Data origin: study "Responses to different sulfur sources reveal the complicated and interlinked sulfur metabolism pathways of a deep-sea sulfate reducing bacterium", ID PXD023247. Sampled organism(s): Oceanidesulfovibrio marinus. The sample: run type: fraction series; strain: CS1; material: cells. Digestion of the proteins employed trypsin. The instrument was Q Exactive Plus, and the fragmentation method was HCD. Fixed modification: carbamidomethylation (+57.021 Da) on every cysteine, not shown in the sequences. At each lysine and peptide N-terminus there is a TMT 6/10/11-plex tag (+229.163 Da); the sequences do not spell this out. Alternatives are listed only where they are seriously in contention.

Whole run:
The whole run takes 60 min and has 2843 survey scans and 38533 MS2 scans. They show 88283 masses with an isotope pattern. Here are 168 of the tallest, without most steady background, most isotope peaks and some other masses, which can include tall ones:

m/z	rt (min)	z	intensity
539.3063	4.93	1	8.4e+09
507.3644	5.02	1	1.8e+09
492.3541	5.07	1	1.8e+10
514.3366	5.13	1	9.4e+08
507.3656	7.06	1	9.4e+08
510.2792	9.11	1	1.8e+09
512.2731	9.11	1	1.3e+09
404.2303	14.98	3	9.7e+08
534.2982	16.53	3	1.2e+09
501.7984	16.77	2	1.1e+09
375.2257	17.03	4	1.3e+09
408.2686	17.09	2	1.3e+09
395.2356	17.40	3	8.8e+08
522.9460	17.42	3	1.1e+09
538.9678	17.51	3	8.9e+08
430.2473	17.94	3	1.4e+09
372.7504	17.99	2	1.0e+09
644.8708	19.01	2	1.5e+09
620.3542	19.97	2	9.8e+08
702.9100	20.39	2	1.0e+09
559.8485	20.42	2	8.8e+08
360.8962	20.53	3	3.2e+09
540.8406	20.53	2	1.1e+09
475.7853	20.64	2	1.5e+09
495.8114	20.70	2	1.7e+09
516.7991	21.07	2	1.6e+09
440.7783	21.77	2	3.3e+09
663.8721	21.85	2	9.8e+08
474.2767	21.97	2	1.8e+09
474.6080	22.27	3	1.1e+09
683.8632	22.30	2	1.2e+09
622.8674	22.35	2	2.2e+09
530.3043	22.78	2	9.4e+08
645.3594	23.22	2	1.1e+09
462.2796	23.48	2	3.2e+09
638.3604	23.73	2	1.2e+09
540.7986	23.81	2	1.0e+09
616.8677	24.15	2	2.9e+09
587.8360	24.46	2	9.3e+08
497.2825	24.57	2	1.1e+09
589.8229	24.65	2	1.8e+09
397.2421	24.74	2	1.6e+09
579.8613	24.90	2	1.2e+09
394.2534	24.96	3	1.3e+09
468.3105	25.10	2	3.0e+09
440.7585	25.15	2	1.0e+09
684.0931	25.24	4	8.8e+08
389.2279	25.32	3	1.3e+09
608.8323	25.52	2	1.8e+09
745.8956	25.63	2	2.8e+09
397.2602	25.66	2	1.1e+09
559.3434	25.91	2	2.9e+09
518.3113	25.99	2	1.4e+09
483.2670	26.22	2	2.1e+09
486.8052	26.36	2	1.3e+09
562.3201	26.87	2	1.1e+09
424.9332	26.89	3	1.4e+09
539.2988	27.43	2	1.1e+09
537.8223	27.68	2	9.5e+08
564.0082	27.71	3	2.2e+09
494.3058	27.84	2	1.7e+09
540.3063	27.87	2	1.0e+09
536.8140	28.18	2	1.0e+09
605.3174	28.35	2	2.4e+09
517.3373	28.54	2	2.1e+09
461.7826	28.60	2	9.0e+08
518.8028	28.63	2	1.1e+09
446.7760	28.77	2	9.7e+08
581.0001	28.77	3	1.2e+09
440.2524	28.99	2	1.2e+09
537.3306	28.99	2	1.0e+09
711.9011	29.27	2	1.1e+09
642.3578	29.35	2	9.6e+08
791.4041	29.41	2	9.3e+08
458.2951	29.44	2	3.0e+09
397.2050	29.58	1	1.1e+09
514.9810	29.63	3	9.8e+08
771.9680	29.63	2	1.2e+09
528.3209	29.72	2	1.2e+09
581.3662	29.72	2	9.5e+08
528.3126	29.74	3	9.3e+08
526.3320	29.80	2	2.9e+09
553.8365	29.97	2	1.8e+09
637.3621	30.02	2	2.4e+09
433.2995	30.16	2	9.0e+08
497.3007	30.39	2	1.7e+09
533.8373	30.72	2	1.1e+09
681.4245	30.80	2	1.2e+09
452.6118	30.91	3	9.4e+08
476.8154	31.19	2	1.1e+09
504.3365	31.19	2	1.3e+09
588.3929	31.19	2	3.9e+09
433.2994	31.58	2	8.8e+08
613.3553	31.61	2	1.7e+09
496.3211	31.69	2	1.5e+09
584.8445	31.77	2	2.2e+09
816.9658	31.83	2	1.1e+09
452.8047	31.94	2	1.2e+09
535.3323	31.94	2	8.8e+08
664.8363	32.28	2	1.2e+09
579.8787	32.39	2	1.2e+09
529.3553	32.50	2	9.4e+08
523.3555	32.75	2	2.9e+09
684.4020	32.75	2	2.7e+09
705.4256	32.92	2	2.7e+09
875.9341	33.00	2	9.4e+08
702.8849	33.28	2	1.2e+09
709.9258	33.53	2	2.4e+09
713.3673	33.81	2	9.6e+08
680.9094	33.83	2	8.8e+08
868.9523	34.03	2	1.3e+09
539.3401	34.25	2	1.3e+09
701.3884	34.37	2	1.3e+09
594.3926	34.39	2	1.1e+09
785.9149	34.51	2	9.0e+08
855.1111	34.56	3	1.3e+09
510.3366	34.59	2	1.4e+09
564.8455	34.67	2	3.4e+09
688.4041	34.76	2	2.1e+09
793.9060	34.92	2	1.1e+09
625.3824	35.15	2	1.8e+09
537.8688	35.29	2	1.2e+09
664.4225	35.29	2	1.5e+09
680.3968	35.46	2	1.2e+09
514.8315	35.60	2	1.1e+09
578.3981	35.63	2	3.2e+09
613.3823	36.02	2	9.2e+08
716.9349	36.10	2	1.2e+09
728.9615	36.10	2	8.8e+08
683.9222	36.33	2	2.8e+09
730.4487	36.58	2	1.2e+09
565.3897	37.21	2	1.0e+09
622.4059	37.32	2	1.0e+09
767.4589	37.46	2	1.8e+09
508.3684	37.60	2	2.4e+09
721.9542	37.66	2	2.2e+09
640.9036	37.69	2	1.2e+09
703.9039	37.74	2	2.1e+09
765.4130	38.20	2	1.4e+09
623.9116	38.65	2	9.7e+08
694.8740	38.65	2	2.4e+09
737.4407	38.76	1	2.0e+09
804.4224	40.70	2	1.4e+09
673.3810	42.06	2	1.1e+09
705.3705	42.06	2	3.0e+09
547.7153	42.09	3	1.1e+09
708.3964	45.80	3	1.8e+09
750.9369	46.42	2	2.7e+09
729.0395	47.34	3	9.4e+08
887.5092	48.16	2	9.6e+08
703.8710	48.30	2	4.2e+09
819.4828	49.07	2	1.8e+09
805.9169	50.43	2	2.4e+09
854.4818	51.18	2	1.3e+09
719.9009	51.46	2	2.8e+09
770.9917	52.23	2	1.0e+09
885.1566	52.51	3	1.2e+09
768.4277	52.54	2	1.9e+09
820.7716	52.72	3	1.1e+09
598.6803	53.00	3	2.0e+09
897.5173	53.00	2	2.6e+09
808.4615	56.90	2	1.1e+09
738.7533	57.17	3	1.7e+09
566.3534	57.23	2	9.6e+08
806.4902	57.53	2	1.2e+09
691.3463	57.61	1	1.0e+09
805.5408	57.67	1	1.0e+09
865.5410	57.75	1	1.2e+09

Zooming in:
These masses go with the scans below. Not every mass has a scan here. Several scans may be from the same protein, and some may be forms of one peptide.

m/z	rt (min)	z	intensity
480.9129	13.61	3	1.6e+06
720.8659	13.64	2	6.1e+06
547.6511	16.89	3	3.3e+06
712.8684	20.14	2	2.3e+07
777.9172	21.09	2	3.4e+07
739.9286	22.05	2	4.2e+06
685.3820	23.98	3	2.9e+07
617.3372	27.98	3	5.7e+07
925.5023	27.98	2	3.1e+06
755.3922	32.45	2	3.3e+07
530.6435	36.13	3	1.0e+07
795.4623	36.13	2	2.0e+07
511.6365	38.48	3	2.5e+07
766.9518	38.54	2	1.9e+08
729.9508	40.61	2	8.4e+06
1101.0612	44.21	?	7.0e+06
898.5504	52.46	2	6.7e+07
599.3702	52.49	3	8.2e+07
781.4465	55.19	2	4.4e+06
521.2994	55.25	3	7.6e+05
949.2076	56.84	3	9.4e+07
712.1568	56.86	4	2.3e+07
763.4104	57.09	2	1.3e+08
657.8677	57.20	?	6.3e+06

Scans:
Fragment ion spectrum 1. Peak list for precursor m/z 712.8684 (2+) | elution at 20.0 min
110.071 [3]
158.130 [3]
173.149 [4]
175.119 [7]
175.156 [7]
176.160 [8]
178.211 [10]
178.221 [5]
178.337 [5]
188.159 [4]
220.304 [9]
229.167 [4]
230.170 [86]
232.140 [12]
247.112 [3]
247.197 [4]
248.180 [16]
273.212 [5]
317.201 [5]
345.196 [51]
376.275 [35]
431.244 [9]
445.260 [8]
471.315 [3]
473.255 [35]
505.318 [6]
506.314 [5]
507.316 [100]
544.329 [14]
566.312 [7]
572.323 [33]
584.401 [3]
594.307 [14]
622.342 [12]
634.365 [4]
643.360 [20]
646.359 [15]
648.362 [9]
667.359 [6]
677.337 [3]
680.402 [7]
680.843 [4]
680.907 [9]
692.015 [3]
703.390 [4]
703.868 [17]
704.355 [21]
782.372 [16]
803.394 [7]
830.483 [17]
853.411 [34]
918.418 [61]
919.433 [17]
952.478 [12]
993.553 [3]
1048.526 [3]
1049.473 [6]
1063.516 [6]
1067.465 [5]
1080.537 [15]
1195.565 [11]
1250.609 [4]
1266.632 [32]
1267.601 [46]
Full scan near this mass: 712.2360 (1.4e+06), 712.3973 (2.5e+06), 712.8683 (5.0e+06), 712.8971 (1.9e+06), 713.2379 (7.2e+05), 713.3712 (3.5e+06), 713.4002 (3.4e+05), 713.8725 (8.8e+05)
Rank 1: DQVACDMK
P(correct): 99%
Source protein: Universal stress protein (E8L03_13590, A0ABX6NH18)
Marked peaks: cleaved tag = 230.170 | a(1) = 317.201 | b(1) = 345.196 | y(1) = 376.275 | a(2) = 445.260 | b(2) = 473.255 | y(2) = 507.316 | a(3) = 544.329 | b(3) = 572.323 | y(3) = 622.342 | b(4) = 643.360 | p-18^2 = 703.868 | p-17^2 = 704.355 | y(4) = 782.372 | b(5) = 803.394 | y(5) = 853.411 | b(6) = 918.418 | y(6) = 952.478 | y(7)-17 = 1063.516 | y(7) = 1080.537

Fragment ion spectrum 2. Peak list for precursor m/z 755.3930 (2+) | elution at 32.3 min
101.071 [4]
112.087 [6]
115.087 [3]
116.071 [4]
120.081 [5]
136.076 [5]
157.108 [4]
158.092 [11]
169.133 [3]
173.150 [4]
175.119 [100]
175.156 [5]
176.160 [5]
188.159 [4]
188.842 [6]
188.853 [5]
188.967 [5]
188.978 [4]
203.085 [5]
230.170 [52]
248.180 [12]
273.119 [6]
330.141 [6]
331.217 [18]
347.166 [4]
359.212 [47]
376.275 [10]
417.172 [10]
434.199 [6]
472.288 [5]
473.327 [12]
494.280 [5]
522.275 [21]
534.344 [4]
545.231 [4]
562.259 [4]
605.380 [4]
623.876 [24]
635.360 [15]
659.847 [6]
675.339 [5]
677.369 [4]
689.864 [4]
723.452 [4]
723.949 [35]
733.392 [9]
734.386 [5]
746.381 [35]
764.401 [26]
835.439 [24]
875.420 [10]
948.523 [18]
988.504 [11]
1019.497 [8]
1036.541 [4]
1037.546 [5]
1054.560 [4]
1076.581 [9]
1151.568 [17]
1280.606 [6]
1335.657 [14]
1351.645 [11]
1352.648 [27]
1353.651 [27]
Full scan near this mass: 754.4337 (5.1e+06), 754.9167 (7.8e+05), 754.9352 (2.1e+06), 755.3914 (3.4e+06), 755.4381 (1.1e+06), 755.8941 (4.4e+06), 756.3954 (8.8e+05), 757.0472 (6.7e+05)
Rank 1: EYLEALQSGDR
P(correct): 99%
Source protein: PaaI family thioesterase (E8L03_13735, A0ABX6NH14)
Marked peaks: Imm-Q = 101.071 | Imm-R-17 = 112.087 | Imm-Y = 136.076 | y(1)-18 = 157.108 | y(1)-17 = 158.092 | y(1) = 175.119 | cleaved tag = 230.170 | y(2)-17 = 273.119 | y(3)-17 = 330.141 | a(1) = 331.217 | y(3) = 347.166 | b(1) = 359.212 | y(4)-17 = 417.172 | y(4) = 434.199 | a(2) = 494.280 | b(2) = 522.275 | y(5)-17 = 545.231 | y(5) = 562.259 | b(3) = 635.360 | y(6) = 675.339 | y(7) = 746.381 | b(4) = 764.401 | b(5) = 835.439 | y(8) = 875.420 | b(6) = 948.523 | y(9) = 988.504 | b(7) = 1076.581 | y(10) = 1151.568 | b(10) = 1335.657

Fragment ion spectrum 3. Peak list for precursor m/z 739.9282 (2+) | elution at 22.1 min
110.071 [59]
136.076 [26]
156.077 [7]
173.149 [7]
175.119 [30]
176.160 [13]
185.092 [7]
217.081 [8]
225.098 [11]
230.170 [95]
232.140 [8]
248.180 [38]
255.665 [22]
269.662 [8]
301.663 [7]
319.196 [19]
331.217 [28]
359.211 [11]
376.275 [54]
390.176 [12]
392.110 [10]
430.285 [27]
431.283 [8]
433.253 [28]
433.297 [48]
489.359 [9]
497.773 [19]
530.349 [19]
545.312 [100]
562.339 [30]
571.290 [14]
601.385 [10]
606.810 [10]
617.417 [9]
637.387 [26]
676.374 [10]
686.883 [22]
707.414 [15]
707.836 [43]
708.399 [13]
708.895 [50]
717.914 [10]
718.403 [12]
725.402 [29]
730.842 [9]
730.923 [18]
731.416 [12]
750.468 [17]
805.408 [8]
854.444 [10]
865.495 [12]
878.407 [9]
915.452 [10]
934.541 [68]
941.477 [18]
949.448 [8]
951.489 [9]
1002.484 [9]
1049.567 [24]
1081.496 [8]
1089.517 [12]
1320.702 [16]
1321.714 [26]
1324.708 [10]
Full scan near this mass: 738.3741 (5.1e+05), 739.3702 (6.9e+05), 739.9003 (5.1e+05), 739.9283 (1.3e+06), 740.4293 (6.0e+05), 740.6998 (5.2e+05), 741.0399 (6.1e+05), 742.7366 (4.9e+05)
Rank 1: TVN[Deamidated]TSEQLK
P(correct): 99%
Source protein: Probable periplasmic serine endoprotease DegP-like (DQK91_06545, A0A6P1ZJX4)
Marked peaks: cleaved tag = 230.170 | b(1) = 331.217 | y(1) = 376.275 | b(2) = 430.285 | y(2) = 489.359 | b(3) = 545.312 | y(3) = 617.417 | p-18^2 = 730.923 | p-17^2 = 731.416 | y(6) = 934.541 | y(7) = 1049.567

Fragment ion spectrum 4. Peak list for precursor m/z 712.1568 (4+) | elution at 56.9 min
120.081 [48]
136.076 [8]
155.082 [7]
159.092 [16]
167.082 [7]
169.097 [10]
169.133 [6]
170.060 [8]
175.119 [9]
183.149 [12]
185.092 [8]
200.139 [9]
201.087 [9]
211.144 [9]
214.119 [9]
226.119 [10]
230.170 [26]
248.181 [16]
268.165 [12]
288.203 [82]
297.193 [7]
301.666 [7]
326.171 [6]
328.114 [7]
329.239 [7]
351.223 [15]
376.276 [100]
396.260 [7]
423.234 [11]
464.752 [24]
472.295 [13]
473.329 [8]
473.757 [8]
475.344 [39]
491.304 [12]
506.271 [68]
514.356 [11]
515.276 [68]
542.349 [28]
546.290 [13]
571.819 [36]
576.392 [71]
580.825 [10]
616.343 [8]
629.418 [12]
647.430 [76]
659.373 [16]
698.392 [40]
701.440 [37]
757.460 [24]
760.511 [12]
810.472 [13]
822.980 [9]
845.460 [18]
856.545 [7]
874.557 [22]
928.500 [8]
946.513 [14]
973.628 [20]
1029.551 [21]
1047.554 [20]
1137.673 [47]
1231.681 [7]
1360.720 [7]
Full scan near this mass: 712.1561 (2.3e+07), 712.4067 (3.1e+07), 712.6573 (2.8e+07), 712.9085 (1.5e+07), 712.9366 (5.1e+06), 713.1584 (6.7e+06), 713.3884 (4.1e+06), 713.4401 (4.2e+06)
Rank 1: ELPEFTTLAESTGPAVVNIATVK
P(correct): 99%
Source protein: Probable periplasmic serine endoprotease DegP-like (DQK91_06545, A0A6P1ZJX4)
Marked peaks: Imm-F = 120.081 | int. GP = 155.082 | int. PA = 169.097 | int. LP-28 = 183.149 | int. AE = 201.087 | int. LP = 211.144 | int. VN = 214.119 | int. GPA = 226.119 | cleaved tag = 230.170 | int. PAV = 268.165 | y(1) = 376.276 | b(2) = 472.295 | y(2) = 475.344 | y(3) = 576.392 | y(4)-18 = 629.418 | y(4) = 647.430 | b(4) = 698.392 | y(5) = 760.511 | b(5) = 845.460 | y(6)-18 = 856.545 | y(6) = 874.557 | b(6)-18 = 928.500 | b(6) = 946.513 | y(7) = 973.628 | b(7)-18 = 1029.551 | b(7) = 1047.554 | b(9) = 1231.681 | b(10) = 1360.720

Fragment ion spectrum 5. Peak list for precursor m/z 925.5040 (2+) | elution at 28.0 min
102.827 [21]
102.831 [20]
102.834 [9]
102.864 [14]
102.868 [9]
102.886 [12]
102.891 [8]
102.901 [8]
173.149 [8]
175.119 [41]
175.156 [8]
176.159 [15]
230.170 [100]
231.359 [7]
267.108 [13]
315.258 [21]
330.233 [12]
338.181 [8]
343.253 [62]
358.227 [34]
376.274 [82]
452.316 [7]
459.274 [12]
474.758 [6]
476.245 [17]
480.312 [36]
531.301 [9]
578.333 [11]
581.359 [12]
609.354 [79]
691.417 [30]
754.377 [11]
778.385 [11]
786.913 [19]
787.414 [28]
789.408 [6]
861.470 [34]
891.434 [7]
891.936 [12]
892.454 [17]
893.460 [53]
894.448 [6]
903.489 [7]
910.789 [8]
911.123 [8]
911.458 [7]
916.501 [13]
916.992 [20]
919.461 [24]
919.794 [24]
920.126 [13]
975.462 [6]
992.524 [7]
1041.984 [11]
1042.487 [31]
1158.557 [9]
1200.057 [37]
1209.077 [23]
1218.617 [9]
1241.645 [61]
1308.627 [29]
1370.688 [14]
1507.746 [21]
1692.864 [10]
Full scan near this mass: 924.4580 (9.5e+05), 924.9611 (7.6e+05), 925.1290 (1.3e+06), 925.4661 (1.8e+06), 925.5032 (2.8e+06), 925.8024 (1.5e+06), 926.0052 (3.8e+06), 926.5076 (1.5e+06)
Rank 1: LHEPNQILAETAER
P(correct): 90%
Source protein: GAF domain-containing protein (DQK91_14650, A0A6P1ZEV7)
Marked peaks: y(1) = 175.119 | cleaved tag = 230.170 | a(1) = 315.258 | b(1) = 343.253 | a(2) = 452.316 | y(4) = 476.245 | b(2) = 480.312 | b(7)^2 = 531.301 | a(3) = 581.359 | b(3) = 609.354 | y(13)^2 = 754.377 | y(7) = 789.408 | p-18^2 = 916.501 | p-17^2 = 916.992 | y(11) = 1241.645 | y(12) = 1370.688 | y(13) = 1507.746
Likely interfering peptide: QTGGGSSGGGPEPTRPEWDISDK [z=3] - y(1) = 376.274 | b(2) = 459.274 | y(3) = 578.333 | y(4) = 691.417 | b(10) = 975.462 | y(6) = 992.524 | y(8) = 1218.617

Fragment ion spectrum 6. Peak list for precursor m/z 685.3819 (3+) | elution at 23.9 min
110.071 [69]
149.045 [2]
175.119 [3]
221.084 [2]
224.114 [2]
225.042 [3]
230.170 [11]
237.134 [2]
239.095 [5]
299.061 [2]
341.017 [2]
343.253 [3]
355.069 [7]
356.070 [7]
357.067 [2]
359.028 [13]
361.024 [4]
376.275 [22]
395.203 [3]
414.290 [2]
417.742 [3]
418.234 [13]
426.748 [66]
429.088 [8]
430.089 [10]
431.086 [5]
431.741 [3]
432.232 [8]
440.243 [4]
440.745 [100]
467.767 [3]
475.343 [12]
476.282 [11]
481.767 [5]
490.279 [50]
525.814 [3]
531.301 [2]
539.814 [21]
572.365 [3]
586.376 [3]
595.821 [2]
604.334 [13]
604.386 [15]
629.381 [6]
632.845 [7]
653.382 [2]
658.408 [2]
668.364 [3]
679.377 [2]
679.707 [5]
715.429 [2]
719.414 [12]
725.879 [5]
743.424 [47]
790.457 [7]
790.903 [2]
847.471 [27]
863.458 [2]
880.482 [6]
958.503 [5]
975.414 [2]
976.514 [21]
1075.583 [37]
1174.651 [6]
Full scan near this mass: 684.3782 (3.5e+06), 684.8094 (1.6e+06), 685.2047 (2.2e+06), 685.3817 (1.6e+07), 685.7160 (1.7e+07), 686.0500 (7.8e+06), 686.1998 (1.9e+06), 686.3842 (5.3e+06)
Rank 1: IATNNHVVEGADEVK
P(correct): 99%
Source protein: Probable periplasmic serine endoprotease DegP-like (DQK91_06545, A0A6P1ZJX4)
Marked peaks: Imm-H = 110.071 | cleaved tag = 230.170 | int. HV = 237.134 | b(1) = 343.253 | y(1) = 376.275 | b(2) = 414.290 | b(6)-18^2 = 431.741 | b(6)-17^2 = 432.232 | b(6)^2 = 440.745 | y(2) = 475.343 | b(7)-17^2 = 481.767 | b(7)^2 = 490.279 | b(8)-17^2 = 531.301 | b(8)^2 = 539.814 | y(3)-18 = 586.376 | b(9)-17^2 = 595.821 | b(9)^2 = 604.334 | y(3) = 604.386 | b(4) = 629.381 | b(10)^2 = 632.845 | b(11)^2 = 668.364 | p-18^3 = 679.377 | p-17^3 = 679.707 | a(5) = 715.429 | y(4) = 719.414 | b(12)^2 = 725.879 | b(5) = 743.424 | y(5) = 790.457 | y(6) = 847.471 | b(6)-17 = 863.458 | b(6) = 880.482 | y(7)-18 = 958.503 | y(7) = 976.514 | y(8) = 1075.583 | y(9) = 1174.651

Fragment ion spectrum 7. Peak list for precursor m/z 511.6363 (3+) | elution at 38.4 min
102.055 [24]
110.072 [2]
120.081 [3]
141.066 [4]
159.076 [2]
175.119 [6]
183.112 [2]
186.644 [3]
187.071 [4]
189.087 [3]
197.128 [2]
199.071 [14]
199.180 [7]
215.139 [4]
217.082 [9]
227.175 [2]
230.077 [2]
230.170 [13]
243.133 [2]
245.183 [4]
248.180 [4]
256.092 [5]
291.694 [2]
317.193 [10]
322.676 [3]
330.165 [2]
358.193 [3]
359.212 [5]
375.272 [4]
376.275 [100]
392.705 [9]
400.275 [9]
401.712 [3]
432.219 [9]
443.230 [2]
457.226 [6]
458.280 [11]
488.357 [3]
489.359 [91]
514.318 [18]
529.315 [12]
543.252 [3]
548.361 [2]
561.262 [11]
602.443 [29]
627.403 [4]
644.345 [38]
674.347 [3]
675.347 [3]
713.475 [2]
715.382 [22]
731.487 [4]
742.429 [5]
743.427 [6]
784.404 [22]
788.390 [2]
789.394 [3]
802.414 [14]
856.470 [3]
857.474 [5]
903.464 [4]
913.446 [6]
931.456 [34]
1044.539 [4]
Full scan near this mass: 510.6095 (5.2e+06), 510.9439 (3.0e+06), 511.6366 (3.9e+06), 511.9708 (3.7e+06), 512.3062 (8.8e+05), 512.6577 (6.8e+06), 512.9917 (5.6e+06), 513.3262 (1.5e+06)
Rank 1: EVADASELLK
P(correct): 99%
Source protein: Probable periplasmic serine endoprotease DegP-like (DQK91_06545, A0A6P1ZJX4)
Marked peaks: Imm-E = 102.055 | int. AS-18 = 141.066 | int. AS = 159.076 | int. AD = 187.071 | int. SE-28 = 189.087 | int. SE-18 = 199.071 | int. LL-28 = 199.180 | int. EL-28 = 215.139 | int. SE = 217.082 | int. LL = 227.175 | cleaved tag = 230.170 | int. EL = 243.133 | y(2)^2 = 245.183 | int. SEL = 330.165 | b(1) = 359.212 | y(1) = 376.275 | b(2) = 458.280 | y(2) = 489.359 | b(3) = 529.315 | y(3) = 602.443 | b(4) = 644.345 | y(4)-18 = 713.475 | b(5) = 715.382 | y(4) = 731.487 | b(6)-18 = 784.404 | b(6) = 802.414 | a(7) = 903.464 | b(7)-18 = 913.446 | b(7) = 931.456 | b(8) = 1044.539
Likely interfering peptide: GINLDNLEDAAR [z=3] - y(1) = 175.119 | y(3) = 317.193 | b(2) = 400.275 | y(4) = 432.219 | b(3) = 514.318 | y(5) = 561.262 | b(4) = 627.403 | y(6) = 674.347 | b(5) = 742.429 | y(7) = 788.390 | b(6) = 856.470

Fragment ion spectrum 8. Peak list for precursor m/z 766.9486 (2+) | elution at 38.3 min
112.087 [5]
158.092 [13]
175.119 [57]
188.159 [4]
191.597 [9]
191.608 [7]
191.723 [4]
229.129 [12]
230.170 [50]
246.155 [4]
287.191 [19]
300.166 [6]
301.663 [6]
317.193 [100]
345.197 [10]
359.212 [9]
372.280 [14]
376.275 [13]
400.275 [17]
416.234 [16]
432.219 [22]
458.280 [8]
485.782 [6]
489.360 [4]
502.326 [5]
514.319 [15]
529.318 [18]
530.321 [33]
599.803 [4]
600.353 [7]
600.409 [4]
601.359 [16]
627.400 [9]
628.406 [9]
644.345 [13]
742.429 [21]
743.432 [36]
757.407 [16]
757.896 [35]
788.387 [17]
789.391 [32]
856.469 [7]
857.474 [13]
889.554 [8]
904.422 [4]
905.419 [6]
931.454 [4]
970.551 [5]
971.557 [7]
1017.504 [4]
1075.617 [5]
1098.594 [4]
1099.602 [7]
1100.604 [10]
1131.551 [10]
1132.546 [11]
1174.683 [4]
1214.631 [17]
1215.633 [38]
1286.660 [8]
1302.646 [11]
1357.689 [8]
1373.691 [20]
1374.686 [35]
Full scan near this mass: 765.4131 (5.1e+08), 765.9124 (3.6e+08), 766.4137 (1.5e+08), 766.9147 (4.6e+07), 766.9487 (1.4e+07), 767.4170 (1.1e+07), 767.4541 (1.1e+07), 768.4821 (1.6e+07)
Same neutral mass as scan 7, at another charge and at about the same time. The peaks in common include scan 7's b(1), b(2), b(3), b(4), b(7), y(1) and y(2).
Rank 1: EVADASELLK
P(correct): 90%
Source protein: Probable periplasmic serine endoprotease DegP-like (DQK91_06545, A0A6P1ZJX4)
Marked peaks: cleaved tag = 230.170 | b(1) = 359.212 | y(1) = 376.275 | b(2) = 458.280 | y(2) = 489.360 | b(3) = 529.318 | b(4) = 644.345 | y(6) = 889.554 | b(7) = 931.454 | y(8) = 1075.617 | y(9) = 1174.683
Likely interfering peptide: GINLDNLEDAAR [z=2] - y(1) = 175.119 | y(2) = 246.155 | y(3) = 317.193 | b(2) = 400.275 | y(4) = 432.219 | b(3) = 514.319 | b(4) = 627.400 | b(5) = 742.429 | y(7) = 788.387 | b(6) = 856.469 | b(8) = 1098.594

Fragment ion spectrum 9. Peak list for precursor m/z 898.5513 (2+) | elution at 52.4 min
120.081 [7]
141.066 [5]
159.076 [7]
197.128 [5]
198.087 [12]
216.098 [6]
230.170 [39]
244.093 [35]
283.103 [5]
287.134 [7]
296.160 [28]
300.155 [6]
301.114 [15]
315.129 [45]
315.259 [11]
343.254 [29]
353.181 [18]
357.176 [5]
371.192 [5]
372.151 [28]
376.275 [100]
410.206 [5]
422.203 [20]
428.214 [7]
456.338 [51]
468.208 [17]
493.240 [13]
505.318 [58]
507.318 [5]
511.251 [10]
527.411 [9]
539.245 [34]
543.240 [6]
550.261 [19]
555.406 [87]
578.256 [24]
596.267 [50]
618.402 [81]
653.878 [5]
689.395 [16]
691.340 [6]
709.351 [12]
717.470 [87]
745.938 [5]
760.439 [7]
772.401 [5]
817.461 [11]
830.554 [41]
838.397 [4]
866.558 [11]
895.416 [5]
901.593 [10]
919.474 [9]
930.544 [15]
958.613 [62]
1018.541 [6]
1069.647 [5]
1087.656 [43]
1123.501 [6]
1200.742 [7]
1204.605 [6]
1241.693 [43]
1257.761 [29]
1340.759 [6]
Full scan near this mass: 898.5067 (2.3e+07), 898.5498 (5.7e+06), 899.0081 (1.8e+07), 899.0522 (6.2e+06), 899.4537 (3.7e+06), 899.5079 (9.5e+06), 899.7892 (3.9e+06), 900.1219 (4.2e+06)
Rank 1: ILVPVDLGPATDK
P(correct): 99%
Source protein: Universal stress protein (E8L03_13590, A0ABX6NH18)
Marked peaks: cleaved tag = 230.170 | a(1) = 315.259 | b(1) = 343.254 | y(1) = 376.275 | b(2) = 456.338 | a(3) = 527.411 | b(3) = 555.406 | y(5) = 760.439 | y(6) = 817.461 | b(6) = 866.558 | y(7) = 930.544 | y(10) = 1241.693 | y(11) = 1340.759

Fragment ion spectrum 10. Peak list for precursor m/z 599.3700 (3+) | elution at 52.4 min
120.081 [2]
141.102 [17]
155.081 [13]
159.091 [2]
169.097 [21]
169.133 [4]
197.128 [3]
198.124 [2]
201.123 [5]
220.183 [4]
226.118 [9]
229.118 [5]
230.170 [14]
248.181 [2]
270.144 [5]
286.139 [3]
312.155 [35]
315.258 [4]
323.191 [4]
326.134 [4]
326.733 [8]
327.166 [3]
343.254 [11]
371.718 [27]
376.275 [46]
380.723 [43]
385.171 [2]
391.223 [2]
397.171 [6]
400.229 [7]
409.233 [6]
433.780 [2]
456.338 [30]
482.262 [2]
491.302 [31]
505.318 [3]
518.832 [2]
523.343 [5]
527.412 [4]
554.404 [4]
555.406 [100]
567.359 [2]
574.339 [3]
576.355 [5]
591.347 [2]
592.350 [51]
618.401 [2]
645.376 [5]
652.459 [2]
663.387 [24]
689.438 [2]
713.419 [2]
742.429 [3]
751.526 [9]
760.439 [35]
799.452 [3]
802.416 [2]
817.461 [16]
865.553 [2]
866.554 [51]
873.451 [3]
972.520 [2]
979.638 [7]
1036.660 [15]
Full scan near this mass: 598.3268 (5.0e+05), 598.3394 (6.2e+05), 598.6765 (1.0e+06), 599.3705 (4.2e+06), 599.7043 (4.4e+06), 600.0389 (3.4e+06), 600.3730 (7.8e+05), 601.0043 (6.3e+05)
The same neutral mass as scan 9, in a different charge state and at about the same time. Shared peaks include that scan's b(1), b(2), b(3), b(6), y(1), y(5) and y(6).
Rank 1: ILVPVDLGPATDK
P(correct): 99%
Source protein: Universal stress protein (E8L03_13590, A0ABX6NH18)
Marked peaks: int. PA-28 = 141.102 | int. GP = 155.081 | int. PA = 169.097 | int. VP-28 = 169.133 | int. VP = 197.128 | int. DL-28 = 201.123 | int. GPA = 226.118 | int. DL = 229.118 | cleaved tag = 230.170 | int. PAT = 270.144 | int. DLG = 286.139 | int. PVD = 312.155 | a(1) = 315.258 | y(4)-18^2 = 323.191 | int. GPAT = 327.166 | b(1) = 343.254 | y(5)-18^2 = 371.718 | y(1) = 376.275 | y(5)^2 = 380.723 | int. PATD = 385.171 | y(6)-18^2 = 400.229 | y(6)^2 = 409.233 | b(2) = 456.338 | int. PVDLG = 482.262 | y(2) = 491.302 | a(3) = 527.412 | b(3) = 555.406 | y(3)-18 = 574.339 | y(3) = 592.350 | y(4)-18 = 645.376 | b(4) = 652.459 | y(4) = 663.387 | y(5)-18 = 742.429 | b(5) = 751.526 | y(5) = 760.439 | y(6)-18 = 799.452 | y(6) = 817.461 | b(6) = 866.554 | b(7) = 979.638 | b(8) = 1036.660

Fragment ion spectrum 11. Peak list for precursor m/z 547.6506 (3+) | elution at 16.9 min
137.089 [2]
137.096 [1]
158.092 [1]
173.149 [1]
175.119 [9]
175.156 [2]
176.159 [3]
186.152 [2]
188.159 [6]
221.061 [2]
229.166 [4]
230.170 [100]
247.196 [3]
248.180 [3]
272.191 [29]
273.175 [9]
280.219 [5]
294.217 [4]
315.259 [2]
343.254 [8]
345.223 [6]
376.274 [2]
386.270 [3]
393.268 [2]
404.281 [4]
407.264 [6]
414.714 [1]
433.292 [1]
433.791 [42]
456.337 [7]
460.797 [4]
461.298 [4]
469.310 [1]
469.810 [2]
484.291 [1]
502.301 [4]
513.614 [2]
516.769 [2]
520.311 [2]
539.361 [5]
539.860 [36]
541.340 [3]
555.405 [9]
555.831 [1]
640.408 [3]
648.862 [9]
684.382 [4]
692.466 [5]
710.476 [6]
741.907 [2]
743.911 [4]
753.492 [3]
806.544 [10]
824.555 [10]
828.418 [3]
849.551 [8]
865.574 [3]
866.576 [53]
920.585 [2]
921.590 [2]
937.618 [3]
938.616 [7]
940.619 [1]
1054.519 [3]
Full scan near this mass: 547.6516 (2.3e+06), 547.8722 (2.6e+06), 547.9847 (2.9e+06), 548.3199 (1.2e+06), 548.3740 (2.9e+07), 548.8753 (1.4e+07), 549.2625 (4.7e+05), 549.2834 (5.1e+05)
Rank 1: KPEPEAADAVR
P(correct): 90%
Source protein: PASTA domain-containing protein (E8L03_07945, A0ABX6NE37)
Marked peaks: y(1)-17 = 158.092 | y(1) = 175.119 | cleaved tag = 230.170 | b(1)^2 = 294.217 | y(3) = 345.223 | b(3)^2 = 407.264 | y(8)^2 = 414.714 | b(5)^2 = 520.311 | b(6)^2 = 555.831 | b(8)^2 = 648.862 | b(9)^2 = 684.382 | y(8) = 828.418 | y(10) = 1054.519

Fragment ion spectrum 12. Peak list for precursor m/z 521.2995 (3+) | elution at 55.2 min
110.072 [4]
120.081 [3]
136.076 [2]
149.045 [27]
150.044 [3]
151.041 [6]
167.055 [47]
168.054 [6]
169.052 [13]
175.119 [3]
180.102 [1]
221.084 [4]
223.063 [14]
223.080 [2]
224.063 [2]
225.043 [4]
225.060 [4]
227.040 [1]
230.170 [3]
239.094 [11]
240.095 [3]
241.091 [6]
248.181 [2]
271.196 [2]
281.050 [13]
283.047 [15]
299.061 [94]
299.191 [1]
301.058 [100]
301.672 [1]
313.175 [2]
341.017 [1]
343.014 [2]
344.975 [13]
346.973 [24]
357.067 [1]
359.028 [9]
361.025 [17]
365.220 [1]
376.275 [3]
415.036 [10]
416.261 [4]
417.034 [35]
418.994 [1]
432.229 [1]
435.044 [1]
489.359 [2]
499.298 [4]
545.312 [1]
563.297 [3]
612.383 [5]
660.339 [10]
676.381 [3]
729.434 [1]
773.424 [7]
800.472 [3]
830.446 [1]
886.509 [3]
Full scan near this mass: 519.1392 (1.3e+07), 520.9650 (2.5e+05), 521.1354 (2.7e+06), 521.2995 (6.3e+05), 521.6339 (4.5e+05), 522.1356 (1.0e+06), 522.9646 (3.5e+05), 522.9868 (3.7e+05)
Rank 1: SDIDLIIM[Oxidation]GLAR
P(correct): 90%
Source protein: Universal stress protein (E8L03_13590, A0ABX6NH18)
Marked peaks: y(1) = 175.119 | cleaved tag = 230.170 | y(4) = 416.261 | b(2) = 432.229 | y(5)-64 = 499.298 | b(3) = 545.312 | y(5) = 563.297 | y(6)-64 = 612.383 | b(4) = 660.339 | y(6) = 676.381 | b(5) = 773.424 | b(6) = 886.509

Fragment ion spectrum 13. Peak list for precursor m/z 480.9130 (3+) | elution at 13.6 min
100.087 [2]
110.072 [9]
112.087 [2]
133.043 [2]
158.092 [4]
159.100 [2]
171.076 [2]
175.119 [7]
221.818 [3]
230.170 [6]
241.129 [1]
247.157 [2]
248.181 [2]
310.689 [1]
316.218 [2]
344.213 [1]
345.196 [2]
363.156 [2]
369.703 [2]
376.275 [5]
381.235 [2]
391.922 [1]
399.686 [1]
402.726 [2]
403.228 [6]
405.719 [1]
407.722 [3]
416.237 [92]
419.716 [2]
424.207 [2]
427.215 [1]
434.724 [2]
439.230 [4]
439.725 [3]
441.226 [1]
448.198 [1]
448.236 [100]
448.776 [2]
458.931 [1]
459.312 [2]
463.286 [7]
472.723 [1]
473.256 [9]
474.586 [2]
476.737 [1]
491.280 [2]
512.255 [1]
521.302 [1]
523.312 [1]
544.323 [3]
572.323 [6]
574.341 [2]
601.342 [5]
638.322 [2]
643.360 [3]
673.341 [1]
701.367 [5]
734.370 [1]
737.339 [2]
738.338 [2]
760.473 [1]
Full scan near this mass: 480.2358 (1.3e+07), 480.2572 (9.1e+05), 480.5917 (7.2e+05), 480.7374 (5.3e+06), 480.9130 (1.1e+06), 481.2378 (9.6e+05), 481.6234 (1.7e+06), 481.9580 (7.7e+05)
Relative to scan 1, the neutral mass is about 15.99 Da heavier. The peaks in common include scan 1's b(1), b(2), b(3), b(4) and y(1). Shifted by that mass: that scan's y(2) to 523.312.
Rank 1: DQVACDM[Oxidation]K
P(correct): 90%
Source protein: Universal stress protein (E8L03_13590, A0ABX6NH18)
Marked peaks: Imm-C(cam) = 133.043 | cleaved tag = 230.170 | b(1) = 345.196 | y(1) = 376.275 | y(4)^2 = 399.686 | y(2)-64 = 459.312 | b(2) = 473.256 | y(2) = 523.312 | a(3) = 544.323 | b(3) = 572.323 | y(3)-64 = 574.341 | b(4) = 643.360 | y(4)-64 = 734.370

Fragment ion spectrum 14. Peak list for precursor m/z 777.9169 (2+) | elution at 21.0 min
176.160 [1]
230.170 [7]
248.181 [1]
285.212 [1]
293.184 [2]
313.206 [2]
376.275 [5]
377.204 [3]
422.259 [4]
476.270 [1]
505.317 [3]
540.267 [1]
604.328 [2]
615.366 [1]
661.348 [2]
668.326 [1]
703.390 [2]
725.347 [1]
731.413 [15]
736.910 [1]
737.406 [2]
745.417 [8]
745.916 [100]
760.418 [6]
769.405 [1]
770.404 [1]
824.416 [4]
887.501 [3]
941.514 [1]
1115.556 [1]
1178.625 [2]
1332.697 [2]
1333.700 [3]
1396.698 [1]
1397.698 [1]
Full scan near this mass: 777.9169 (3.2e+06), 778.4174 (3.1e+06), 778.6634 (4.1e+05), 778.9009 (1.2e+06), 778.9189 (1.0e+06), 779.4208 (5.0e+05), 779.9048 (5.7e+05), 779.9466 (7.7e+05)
Rank 1: M[Oxidation]YQGVPEEK
P(correct): 99%
Source protein: Universal stress protein (E8L03_13590, A0ABX6NH18)
Marked peaks: cleaved tag = 230.170 | y(1) = 376.275 | b(1) = 377.204 | b(2)-64 = 476.270 | y(2) = 505.317 | b(2) = 540.267 | b(3)-64 = 604.328 | b(4)-64 = 661.348 | b(3) = 668.326 | b(4) = 725.347 | y(4) = 731.413 | p-64^2 = 745.916 | b(5)-64 = 760.418 | p-17^2 = 769.405 | b(5) = 824.416 | y(6) = 887.501 | b(8)-64 = 1115.556 | y(8) = 1178.625

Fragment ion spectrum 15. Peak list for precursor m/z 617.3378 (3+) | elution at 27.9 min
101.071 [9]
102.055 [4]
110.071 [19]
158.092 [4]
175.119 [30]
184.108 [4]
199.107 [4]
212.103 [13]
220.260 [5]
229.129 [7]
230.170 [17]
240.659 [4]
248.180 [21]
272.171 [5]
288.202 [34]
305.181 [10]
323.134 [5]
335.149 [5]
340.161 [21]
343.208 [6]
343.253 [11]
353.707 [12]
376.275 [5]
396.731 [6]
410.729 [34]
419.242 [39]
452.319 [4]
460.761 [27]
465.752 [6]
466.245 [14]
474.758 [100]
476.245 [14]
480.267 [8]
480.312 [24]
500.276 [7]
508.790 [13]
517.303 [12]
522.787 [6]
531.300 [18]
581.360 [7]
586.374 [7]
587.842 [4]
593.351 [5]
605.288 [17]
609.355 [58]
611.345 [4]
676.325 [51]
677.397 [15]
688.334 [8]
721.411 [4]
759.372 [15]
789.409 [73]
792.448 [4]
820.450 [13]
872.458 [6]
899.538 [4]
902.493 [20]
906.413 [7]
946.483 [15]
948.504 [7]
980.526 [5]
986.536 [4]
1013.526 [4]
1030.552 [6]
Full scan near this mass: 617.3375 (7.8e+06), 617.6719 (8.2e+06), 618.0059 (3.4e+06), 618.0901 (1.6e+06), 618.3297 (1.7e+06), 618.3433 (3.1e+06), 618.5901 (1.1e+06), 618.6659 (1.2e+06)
The same neutral mass as scan 5, in a different charge state and at about the same time. The peaks in common include that scan's b(1), b(2), b(3), b(7)^2, y(1), y(4) and y(7).
Rank 1: LHEPNQILAETAER
P(correct): 99%
Source protein: GAF domain-containing protein (DQK91_14650, A0A6P1ZEV7)
Marked peaks: Imm-Q = 101.071 | Imm-E = 102.055 | Imm-H = 110.071 | y(1)-17 = 158.092 | y(1) = 175.119 | int. PN-28 = 184.108 | int. PN = 212.103 | cleaved tag = 230.170 | b(2)^2 = 240.659 | b(3)^2 = 305.181 | int. PNQ = 340.161 | b(1) = 343.253 | b(4)^2 = 353.707 | b(5)^2 = 410.729 | a(2) = 452.319 | b(6)-18^2 = 465.752 | b(6)-17^2 = 466.245 | b(6)^2 = 474.758 | y(4) = 476.245 | b(2) = 480.312 | b(7)-17^2 = 522.787 | b(7)^2 = 531.300 | a(3) = 581.360 | b(8)^2 = 587.842 | y(5) = 605.288 | b(3) = 609.355 | y(6) = 676.325 | y(7) = 789.409 | b(5) = 820.450 | y(8) = 902.493 | b(6) = 948.504 | y(9)-17 = 1013.526 | y(9) = 1030.552

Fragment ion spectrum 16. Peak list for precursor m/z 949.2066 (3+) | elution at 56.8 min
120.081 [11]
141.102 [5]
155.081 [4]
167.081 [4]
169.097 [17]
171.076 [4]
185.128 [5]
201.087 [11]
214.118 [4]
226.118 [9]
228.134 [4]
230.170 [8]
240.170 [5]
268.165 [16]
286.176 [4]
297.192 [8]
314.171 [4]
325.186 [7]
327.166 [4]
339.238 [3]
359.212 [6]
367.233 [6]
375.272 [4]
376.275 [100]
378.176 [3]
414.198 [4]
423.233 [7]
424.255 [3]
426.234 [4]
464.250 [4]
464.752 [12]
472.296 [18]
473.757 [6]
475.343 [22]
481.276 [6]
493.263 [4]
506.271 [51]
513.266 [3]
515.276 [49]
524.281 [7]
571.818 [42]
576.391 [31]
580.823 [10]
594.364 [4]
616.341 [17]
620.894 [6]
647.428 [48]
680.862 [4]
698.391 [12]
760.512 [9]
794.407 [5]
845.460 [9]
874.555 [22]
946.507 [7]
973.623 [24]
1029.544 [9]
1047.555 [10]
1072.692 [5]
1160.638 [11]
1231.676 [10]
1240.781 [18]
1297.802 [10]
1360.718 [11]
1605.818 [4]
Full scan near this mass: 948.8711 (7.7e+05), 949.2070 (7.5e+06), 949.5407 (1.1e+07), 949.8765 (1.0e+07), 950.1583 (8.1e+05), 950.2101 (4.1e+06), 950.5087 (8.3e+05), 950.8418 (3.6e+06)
Same neutral mass as scan 4, in a different charge state and at about the same time. Shared peaks include scan 4's b(10), y(1), y(2), y(3), y(4), y(5), y(6) and y(7).
Rank 1: ELPEFTTLAESTGPAVVNIATVK
P(correct): 99%
Source protein: Probable periplasmic serine endoprotease DegP-like (DQK91_06545, A0A6P1ZJX4)
Marked peaks: Imm-F = 120.081 | int. PA-28 = 141.102 | int. GP = 155.081 | int. PA = 169.097 | int. LA = 185.128 | int. AE = 201.087 | int. VN = 214.118 | int. GPA = 226.118 | int. NI = 228.134 | cleaved tag = 230.170 | int. PAV = 268.165 | int. TLA = 286.176 | int. LAE = 314.171 | int. GPAV = 325.186 | int. TGPA = 327.166 | b(1) = 359.212 | int. PAVV = 367.233 | y(1) = 376.275 | b(2) = 472.296 | y(2) = 475.343 | int. PAVVN = 481.276 | y(3) = 576.391 | int. PAVVNI = 594.364 | y(10)^2 = 620.894 | y(4) = 647.428 | b(4) = 698.391 | y(5) = 760.512 | b(5) = 845.460 | y(6) = 874.555 | b(6) = 946.507 | y(7) = 973.623 | b(7)-18 = 1029.544 | b(7) = 1047.555 | y(8) = 1072.692 | b(8) = 1160.638 | b(9) = 1231.676 | y(10) = 1240.781 | y(11) = 1297.802 | b(10) = 1360.718 | b(13) = 1605.818

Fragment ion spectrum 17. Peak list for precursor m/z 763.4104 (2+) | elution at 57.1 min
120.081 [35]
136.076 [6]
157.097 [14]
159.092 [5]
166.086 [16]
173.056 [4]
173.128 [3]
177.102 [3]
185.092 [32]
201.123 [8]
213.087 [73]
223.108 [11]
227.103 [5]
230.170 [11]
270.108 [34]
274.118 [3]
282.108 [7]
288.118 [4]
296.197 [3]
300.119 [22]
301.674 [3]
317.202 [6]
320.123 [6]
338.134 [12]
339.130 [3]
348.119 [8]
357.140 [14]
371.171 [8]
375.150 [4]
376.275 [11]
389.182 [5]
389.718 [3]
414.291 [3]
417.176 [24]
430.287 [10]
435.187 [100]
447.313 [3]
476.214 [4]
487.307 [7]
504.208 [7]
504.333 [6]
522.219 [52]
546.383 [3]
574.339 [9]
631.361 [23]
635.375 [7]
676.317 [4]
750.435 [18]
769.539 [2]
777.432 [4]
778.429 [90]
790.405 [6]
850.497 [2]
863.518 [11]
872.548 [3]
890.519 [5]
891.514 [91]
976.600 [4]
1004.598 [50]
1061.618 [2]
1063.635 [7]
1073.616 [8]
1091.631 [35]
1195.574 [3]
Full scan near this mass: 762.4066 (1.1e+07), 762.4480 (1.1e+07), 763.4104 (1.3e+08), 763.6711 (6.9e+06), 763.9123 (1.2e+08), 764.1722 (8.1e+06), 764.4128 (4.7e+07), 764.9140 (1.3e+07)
Rank 1: SLGSGFIISPDGF
P(correct): 99%
Source protein: Probable periplasmic serine endoprotease DegP-like (DQK91_06545, A0A6P1ZJX4)
Marked peaks: Imm-F = 120.081 | int. SP-28 = 157.097 | y(1) = 166.086 | int. DG = 173.056 | int. IS-28 = 173.128 | int. SP = 185.092 | int. IS = 201.123 | int. PD = 213.087 | y(2) = 223.108 | cleaved tag = 230.170 | int. PDG = 270.108 | int. SPD-18 = 282.108 | int. SPD = 300.119 | b(1) = 317.202 | y(3)-18 = 320.123 | y(3) = 338.134 | int. SPDG = 357.140 | y(4)-18 = 417.176 | b(2) = 430.287 | y(4) = 435.187 | b(3) = 487.307 | y(5)-18 = 504.208 | y(5) = 522.219 | b(4) = 574.339 | b(5) = 631.361 | a(6) = 750.435 | b(6) = 778.429 | a(7) = 863.518 | b(7) = 891.514 | a(8) = 976.600 | b(8) = 1004.598 | a(9) = 1063.635 | b(9)-18 = 1073.616 | b(9) = 1091.631

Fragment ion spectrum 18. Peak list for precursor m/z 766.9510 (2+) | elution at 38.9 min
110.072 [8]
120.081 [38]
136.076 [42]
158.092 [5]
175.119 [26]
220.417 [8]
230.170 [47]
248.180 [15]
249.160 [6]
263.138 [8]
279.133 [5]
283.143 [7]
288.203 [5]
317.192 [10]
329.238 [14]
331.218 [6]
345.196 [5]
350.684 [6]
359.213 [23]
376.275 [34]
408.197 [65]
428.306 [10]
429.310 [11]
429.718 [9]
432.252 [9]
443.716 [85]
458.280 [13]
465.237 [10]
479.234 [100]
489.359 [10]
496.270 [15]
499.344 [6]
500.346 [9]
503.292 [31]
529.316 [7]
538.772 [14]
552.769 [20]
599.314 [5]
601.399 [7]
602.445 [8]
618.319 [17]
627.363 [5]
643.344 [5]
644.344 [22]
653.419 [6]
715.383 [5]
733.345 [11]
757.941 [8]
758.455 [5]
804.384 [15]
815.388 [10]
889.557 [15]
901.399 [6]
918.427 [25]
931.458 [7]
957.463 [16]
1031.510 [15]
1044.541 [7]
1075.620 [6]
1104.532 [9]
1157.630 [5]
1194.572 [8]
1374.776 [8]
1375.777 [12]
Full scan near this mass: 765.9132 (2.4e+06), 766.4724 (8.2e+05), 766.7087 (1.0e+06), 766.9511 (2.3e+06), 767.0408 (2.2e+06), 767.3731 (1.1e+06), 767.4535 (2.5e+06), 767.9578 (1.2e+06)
Same neutral mass as scan 7, in a different charge state and at about the same time. Shared peaks include that scan's b(3), b(4), b(5), b(7), b(8), y(1), y(2) and y(3).
Rank 1: EVADASELLK
P(correct): 99%
Source protein: Probable periplasmic serine endoprotease DegP-like (DQK91_06545, A0A6P1ZJX4)
Marked peaks: cleaved tag = 230.170 | a(1) = 331.218 | b(1) = 359.213 | y(1) = 376.275 | b(2) = 458.280 | y(2) = 489.359 | b(3) = 529.316 | y(3) = 602.445 | b(4) = 644.344 | b(5) = 715.383 | p-18^2 = 757.941 | y(6) = 889.557 | b(7) = 931.458 | b(8) = 1044.541 | y(8) = 1075.620 | b(9) = 1157.630

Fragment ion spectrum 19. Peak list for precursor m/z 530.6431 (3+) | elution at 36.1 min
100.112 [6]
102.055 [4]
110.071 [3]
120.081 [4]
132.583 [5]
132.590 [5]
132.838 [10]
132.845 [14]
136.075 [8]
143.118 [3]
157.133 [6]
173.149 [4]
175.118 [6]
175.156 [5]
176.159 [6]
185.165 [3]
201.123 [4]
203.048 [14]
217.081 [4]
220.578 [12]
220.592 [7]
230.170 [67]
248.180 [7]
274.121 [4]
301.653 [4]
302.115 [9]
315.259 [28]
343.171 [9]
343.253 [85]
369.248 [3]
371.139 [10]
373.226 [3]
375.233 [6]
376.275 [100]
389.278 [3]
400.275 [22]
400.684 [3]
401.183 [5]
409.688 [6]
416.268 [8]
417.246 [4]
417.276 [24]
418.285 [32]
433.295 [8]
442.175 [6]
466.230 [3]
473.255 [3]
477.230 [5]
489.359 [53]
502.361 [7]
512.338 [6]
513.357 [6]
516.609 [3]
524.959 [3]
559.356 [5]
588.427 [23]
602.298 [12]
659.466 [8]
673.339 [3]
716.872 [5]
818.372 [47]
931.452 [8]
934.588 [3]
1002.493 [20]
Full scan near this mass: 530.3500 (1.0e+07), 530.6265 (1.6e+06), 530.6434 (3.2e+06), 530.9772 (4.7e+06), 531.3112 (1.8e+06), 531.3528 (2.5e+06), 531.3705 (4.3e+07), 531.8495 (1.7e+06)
Rank 1: DQETDLAVLK
P(correct): 99%
Source protein: Probable periplasmic serine endoprotease DegP-like (DQK91_06545, A0A6P1ZJX4)
Marked peaks: Imm-E = 102.055 | cleaved tag = 230.170 | y(8)^3 = 373.226 | y(1) = 376.275 | b(2) = 473.255 | y(2) = 489.359 | y(3) = 588.427 | b(3) = 602.298 | y(4) = 659.466 | b(5) = 818.372 | b(6) = 931.452 | b(7) = 1002.493

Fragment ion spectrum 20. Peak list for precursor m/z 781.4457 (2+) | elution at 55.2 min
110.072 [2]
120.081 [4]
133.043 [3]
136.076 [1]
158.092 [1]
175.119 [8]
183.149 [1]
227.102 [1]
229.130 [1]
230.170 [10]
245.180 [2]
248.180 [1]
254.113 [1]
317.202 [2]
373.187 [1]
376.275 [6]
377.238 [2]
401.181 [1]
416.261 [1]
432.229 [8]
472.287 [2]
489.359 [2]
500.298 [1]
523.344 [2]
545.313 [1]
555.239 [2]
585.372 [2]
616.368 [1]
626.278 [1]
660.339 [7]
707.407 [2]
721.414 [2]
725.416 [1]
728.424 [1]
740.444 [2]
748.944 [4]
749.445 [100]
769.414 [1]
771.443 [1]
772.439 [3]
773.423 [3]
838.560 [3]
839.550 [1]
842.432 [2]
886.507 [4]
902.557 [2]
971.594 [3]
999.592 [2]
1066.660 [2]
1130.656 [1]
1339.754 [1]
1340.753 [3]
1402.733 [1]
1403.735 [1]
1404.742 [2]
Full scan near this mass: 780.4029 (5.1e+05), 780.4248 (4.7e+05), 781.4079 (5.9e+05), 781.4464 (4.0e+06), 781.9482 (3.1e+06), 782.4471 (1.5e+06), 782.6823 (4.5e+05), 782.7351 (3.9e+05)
Same neutral mass as scan 12, in a different charge state and at about the same time. Shared peaks include scan 12's b(2), b(3), b(4), b(5), b(6), y(1) and y(4).
Rank 1: SDIDLIIM[Oxidation]GLAR
P(correct): 99%
Source protein: Universal stress protein (E8L03_13590, A0ABX6NH18)
Marked peaks: y(1)-17 = 158.092 | y(1) = 175.119 | y(2)-17 = 229.130 | cleaved tag = 230.170 | b(1) = 317.202 | y(4) = 416.261 | b(2) = 432.229 | b(3) = 545.313 | b(4) = 660.339 | p-64^2 = 749.445 | p-18^2 = 772.439 | b(5) = 773.423 | b(6) = 886.507 | a(7) = 971.594 | b(7) = 999.592 | y(10)-64 = 1066.660 | y(10) = 1130.656

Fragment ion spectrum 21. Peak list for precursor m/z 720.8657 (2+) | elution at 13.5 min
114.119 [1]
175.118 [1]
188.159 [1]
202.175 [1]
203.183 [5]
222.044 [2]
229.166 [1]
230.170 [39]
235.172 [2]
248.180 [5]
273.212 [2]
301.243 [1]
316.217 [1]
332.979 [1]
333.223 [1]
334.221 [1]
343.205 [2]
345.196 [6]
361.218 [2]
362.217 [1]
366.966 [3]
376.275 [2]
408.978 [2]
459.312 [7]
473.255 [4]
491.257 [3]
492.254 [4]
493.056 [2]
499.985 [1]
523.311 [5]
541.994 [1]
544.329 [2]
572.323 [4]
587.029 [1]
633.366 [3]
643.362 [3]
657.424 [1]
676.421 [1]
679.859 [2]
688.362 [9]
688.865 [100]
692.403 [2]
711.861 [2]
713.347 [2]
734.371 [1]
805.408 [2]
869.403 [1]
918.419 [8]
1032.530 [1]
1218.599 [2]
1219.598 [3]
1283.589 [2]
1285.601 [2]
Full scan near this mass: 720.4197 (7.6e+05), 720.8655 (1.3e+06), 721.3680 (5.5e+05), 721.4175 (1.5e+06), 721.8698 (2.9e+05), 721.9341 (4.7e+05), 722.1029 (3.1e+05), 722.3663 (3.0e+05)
Same neutral mass as scan 13, at another charge and at about the same time. Shared peaks include that scan's b(1), b(2), b(3), b(4), y(1) and y(2).
Rank 1: DQVACDM[Oxidation]K
P(correct): 90%
Source protein: Universal stress protein (E8L03_13590, A0ABX6NH18)
Marked peaks: cleaved tag = 230.170 | b(1) = 345.196 | y(1) = 376.275 | y(2)-64 = 459.312 | b(2) = 473.255 | y(2) = 523.311 | a(3) = 544.329 | b(3) = 572.323 | b(4) = 643.362 | p-64^2 = 688.865 | p-18^2 = 711.861 | y(4)-64 = 734.371 | y(5)-64 = 805.408 | y(5) = 869.403 | b(6) = 918.419 | y(7)-64 = 1032.530

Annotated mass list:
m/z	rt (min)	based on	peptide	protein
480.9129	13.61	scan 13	DQVACDM[Oxidation]K	Universal stress protein (A0ABX6NH18)
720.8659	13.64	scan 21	DQVACDM[Oxidation]K	Universal stress protein (A0ABX6NH18)
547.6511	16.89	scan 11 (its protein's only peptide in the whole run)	KPEPEAADAVR	PASTA domain-containing protein (A0ABX6NE37) (rests on one peptide)
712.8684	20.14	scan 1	DQVACDMK	Universal stress protein (A0ABX6NH18)
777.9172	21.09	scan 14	M[Oxidation]YQGVPEEK	Universal stress protein (A0ABX6NH18)
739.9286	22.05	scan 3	TVN[Deamidated]TSEQLK	Probable periplasmic serine endoprotease DegP-like (A0A6P1ZJX4)
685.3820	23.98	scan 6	IATNNHVVEGADEVK	Probable periplasmic serine endoprotease DegP-like (A0A6P1ZJX4)
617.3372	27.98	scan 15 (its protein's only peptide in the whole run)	LHEPNQILAETAER	GAF domain-containing protein (A0A6P1ZEV7) (rests on one peptide)
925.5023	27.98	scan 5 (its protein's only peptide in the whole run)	LHEPNQILAETAER	GAF domain-containing protein (A0A6P1ZEV7) (rests on one peptide)
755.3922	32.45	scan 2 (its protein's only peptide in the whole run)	EYLEALQSGDR	PaaI family thioesterase (A0ABX6NH14) (rests on one peptide)
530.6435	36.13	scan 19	DQETDLAVLK	Probable periplasmic serine endoprotease DegP-like (A0A6P1ZJX4)
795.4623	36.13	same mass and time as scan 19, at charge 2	DQETDLAVLK	Probable periplasmic serine endoprotease DegP-like (A0A6P1ZJX4)
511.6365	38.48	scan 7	EVADASELLK	Probable periplasmic serine endoprotease DegP-like (A0A6P1ZJX4)
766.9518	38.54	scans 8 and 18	EVADASELLK	Probable periplasmic serine endoprotease DegP-like (A0A6P1ZJX4)
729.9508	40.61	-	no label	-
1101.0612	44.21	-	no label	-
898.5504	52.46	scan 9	ILVPVDLGPATDK	Universal stress protein (A0ABX6NH18)
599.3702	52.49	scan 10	ILVPVDLGPATDK	Universal stress protein (A0ABX6NH18)
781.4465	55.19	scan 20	SDIDLIIM[Oxidation]GLAR	Universal stress protein (A0ABX6NH18)
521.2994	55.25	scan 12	SDIDLIIM[Oxidation]GLAR	Universal stress protein (A0ABX6NH18)
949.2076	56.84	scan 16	ELPEFTTLAESTGPAVVNIATVK	Probable periplasmic serine endoprotease DegP-like (A0A6P1ZJX4)
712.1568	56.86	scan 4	ELPEFTTLAESTGPAVVNIATVK	Probable periplasmic serine endoprotease DegP-like (A0A6P1ZJX4)
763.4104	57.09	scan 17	SLGSGFIISPDGF	Probable periplasmic serine endoprotease DegP-like (A0A6P1ZJX4)
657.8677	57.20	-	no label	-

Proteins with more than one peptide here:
- Scans 1, 9, 10, 12, 13, 14, 20 and 21: 4 peptides of Universal stress protein (E8L03_13590, A0ABX6NH18). These scans cover residues 3-15, 55-62, 86-94 and 102-113 of its 148 residues.
- Scans 3, 4, 6, 7, 8, 16, 17, 18 and 19: 6 peptides of Probable periplasmic serine endoprotease DegP-like (DQK91_06545, A0A6P1ZJX4). These scans cover residues 42-73, 109-136, 156-165 and 338-347 of its 495 residues.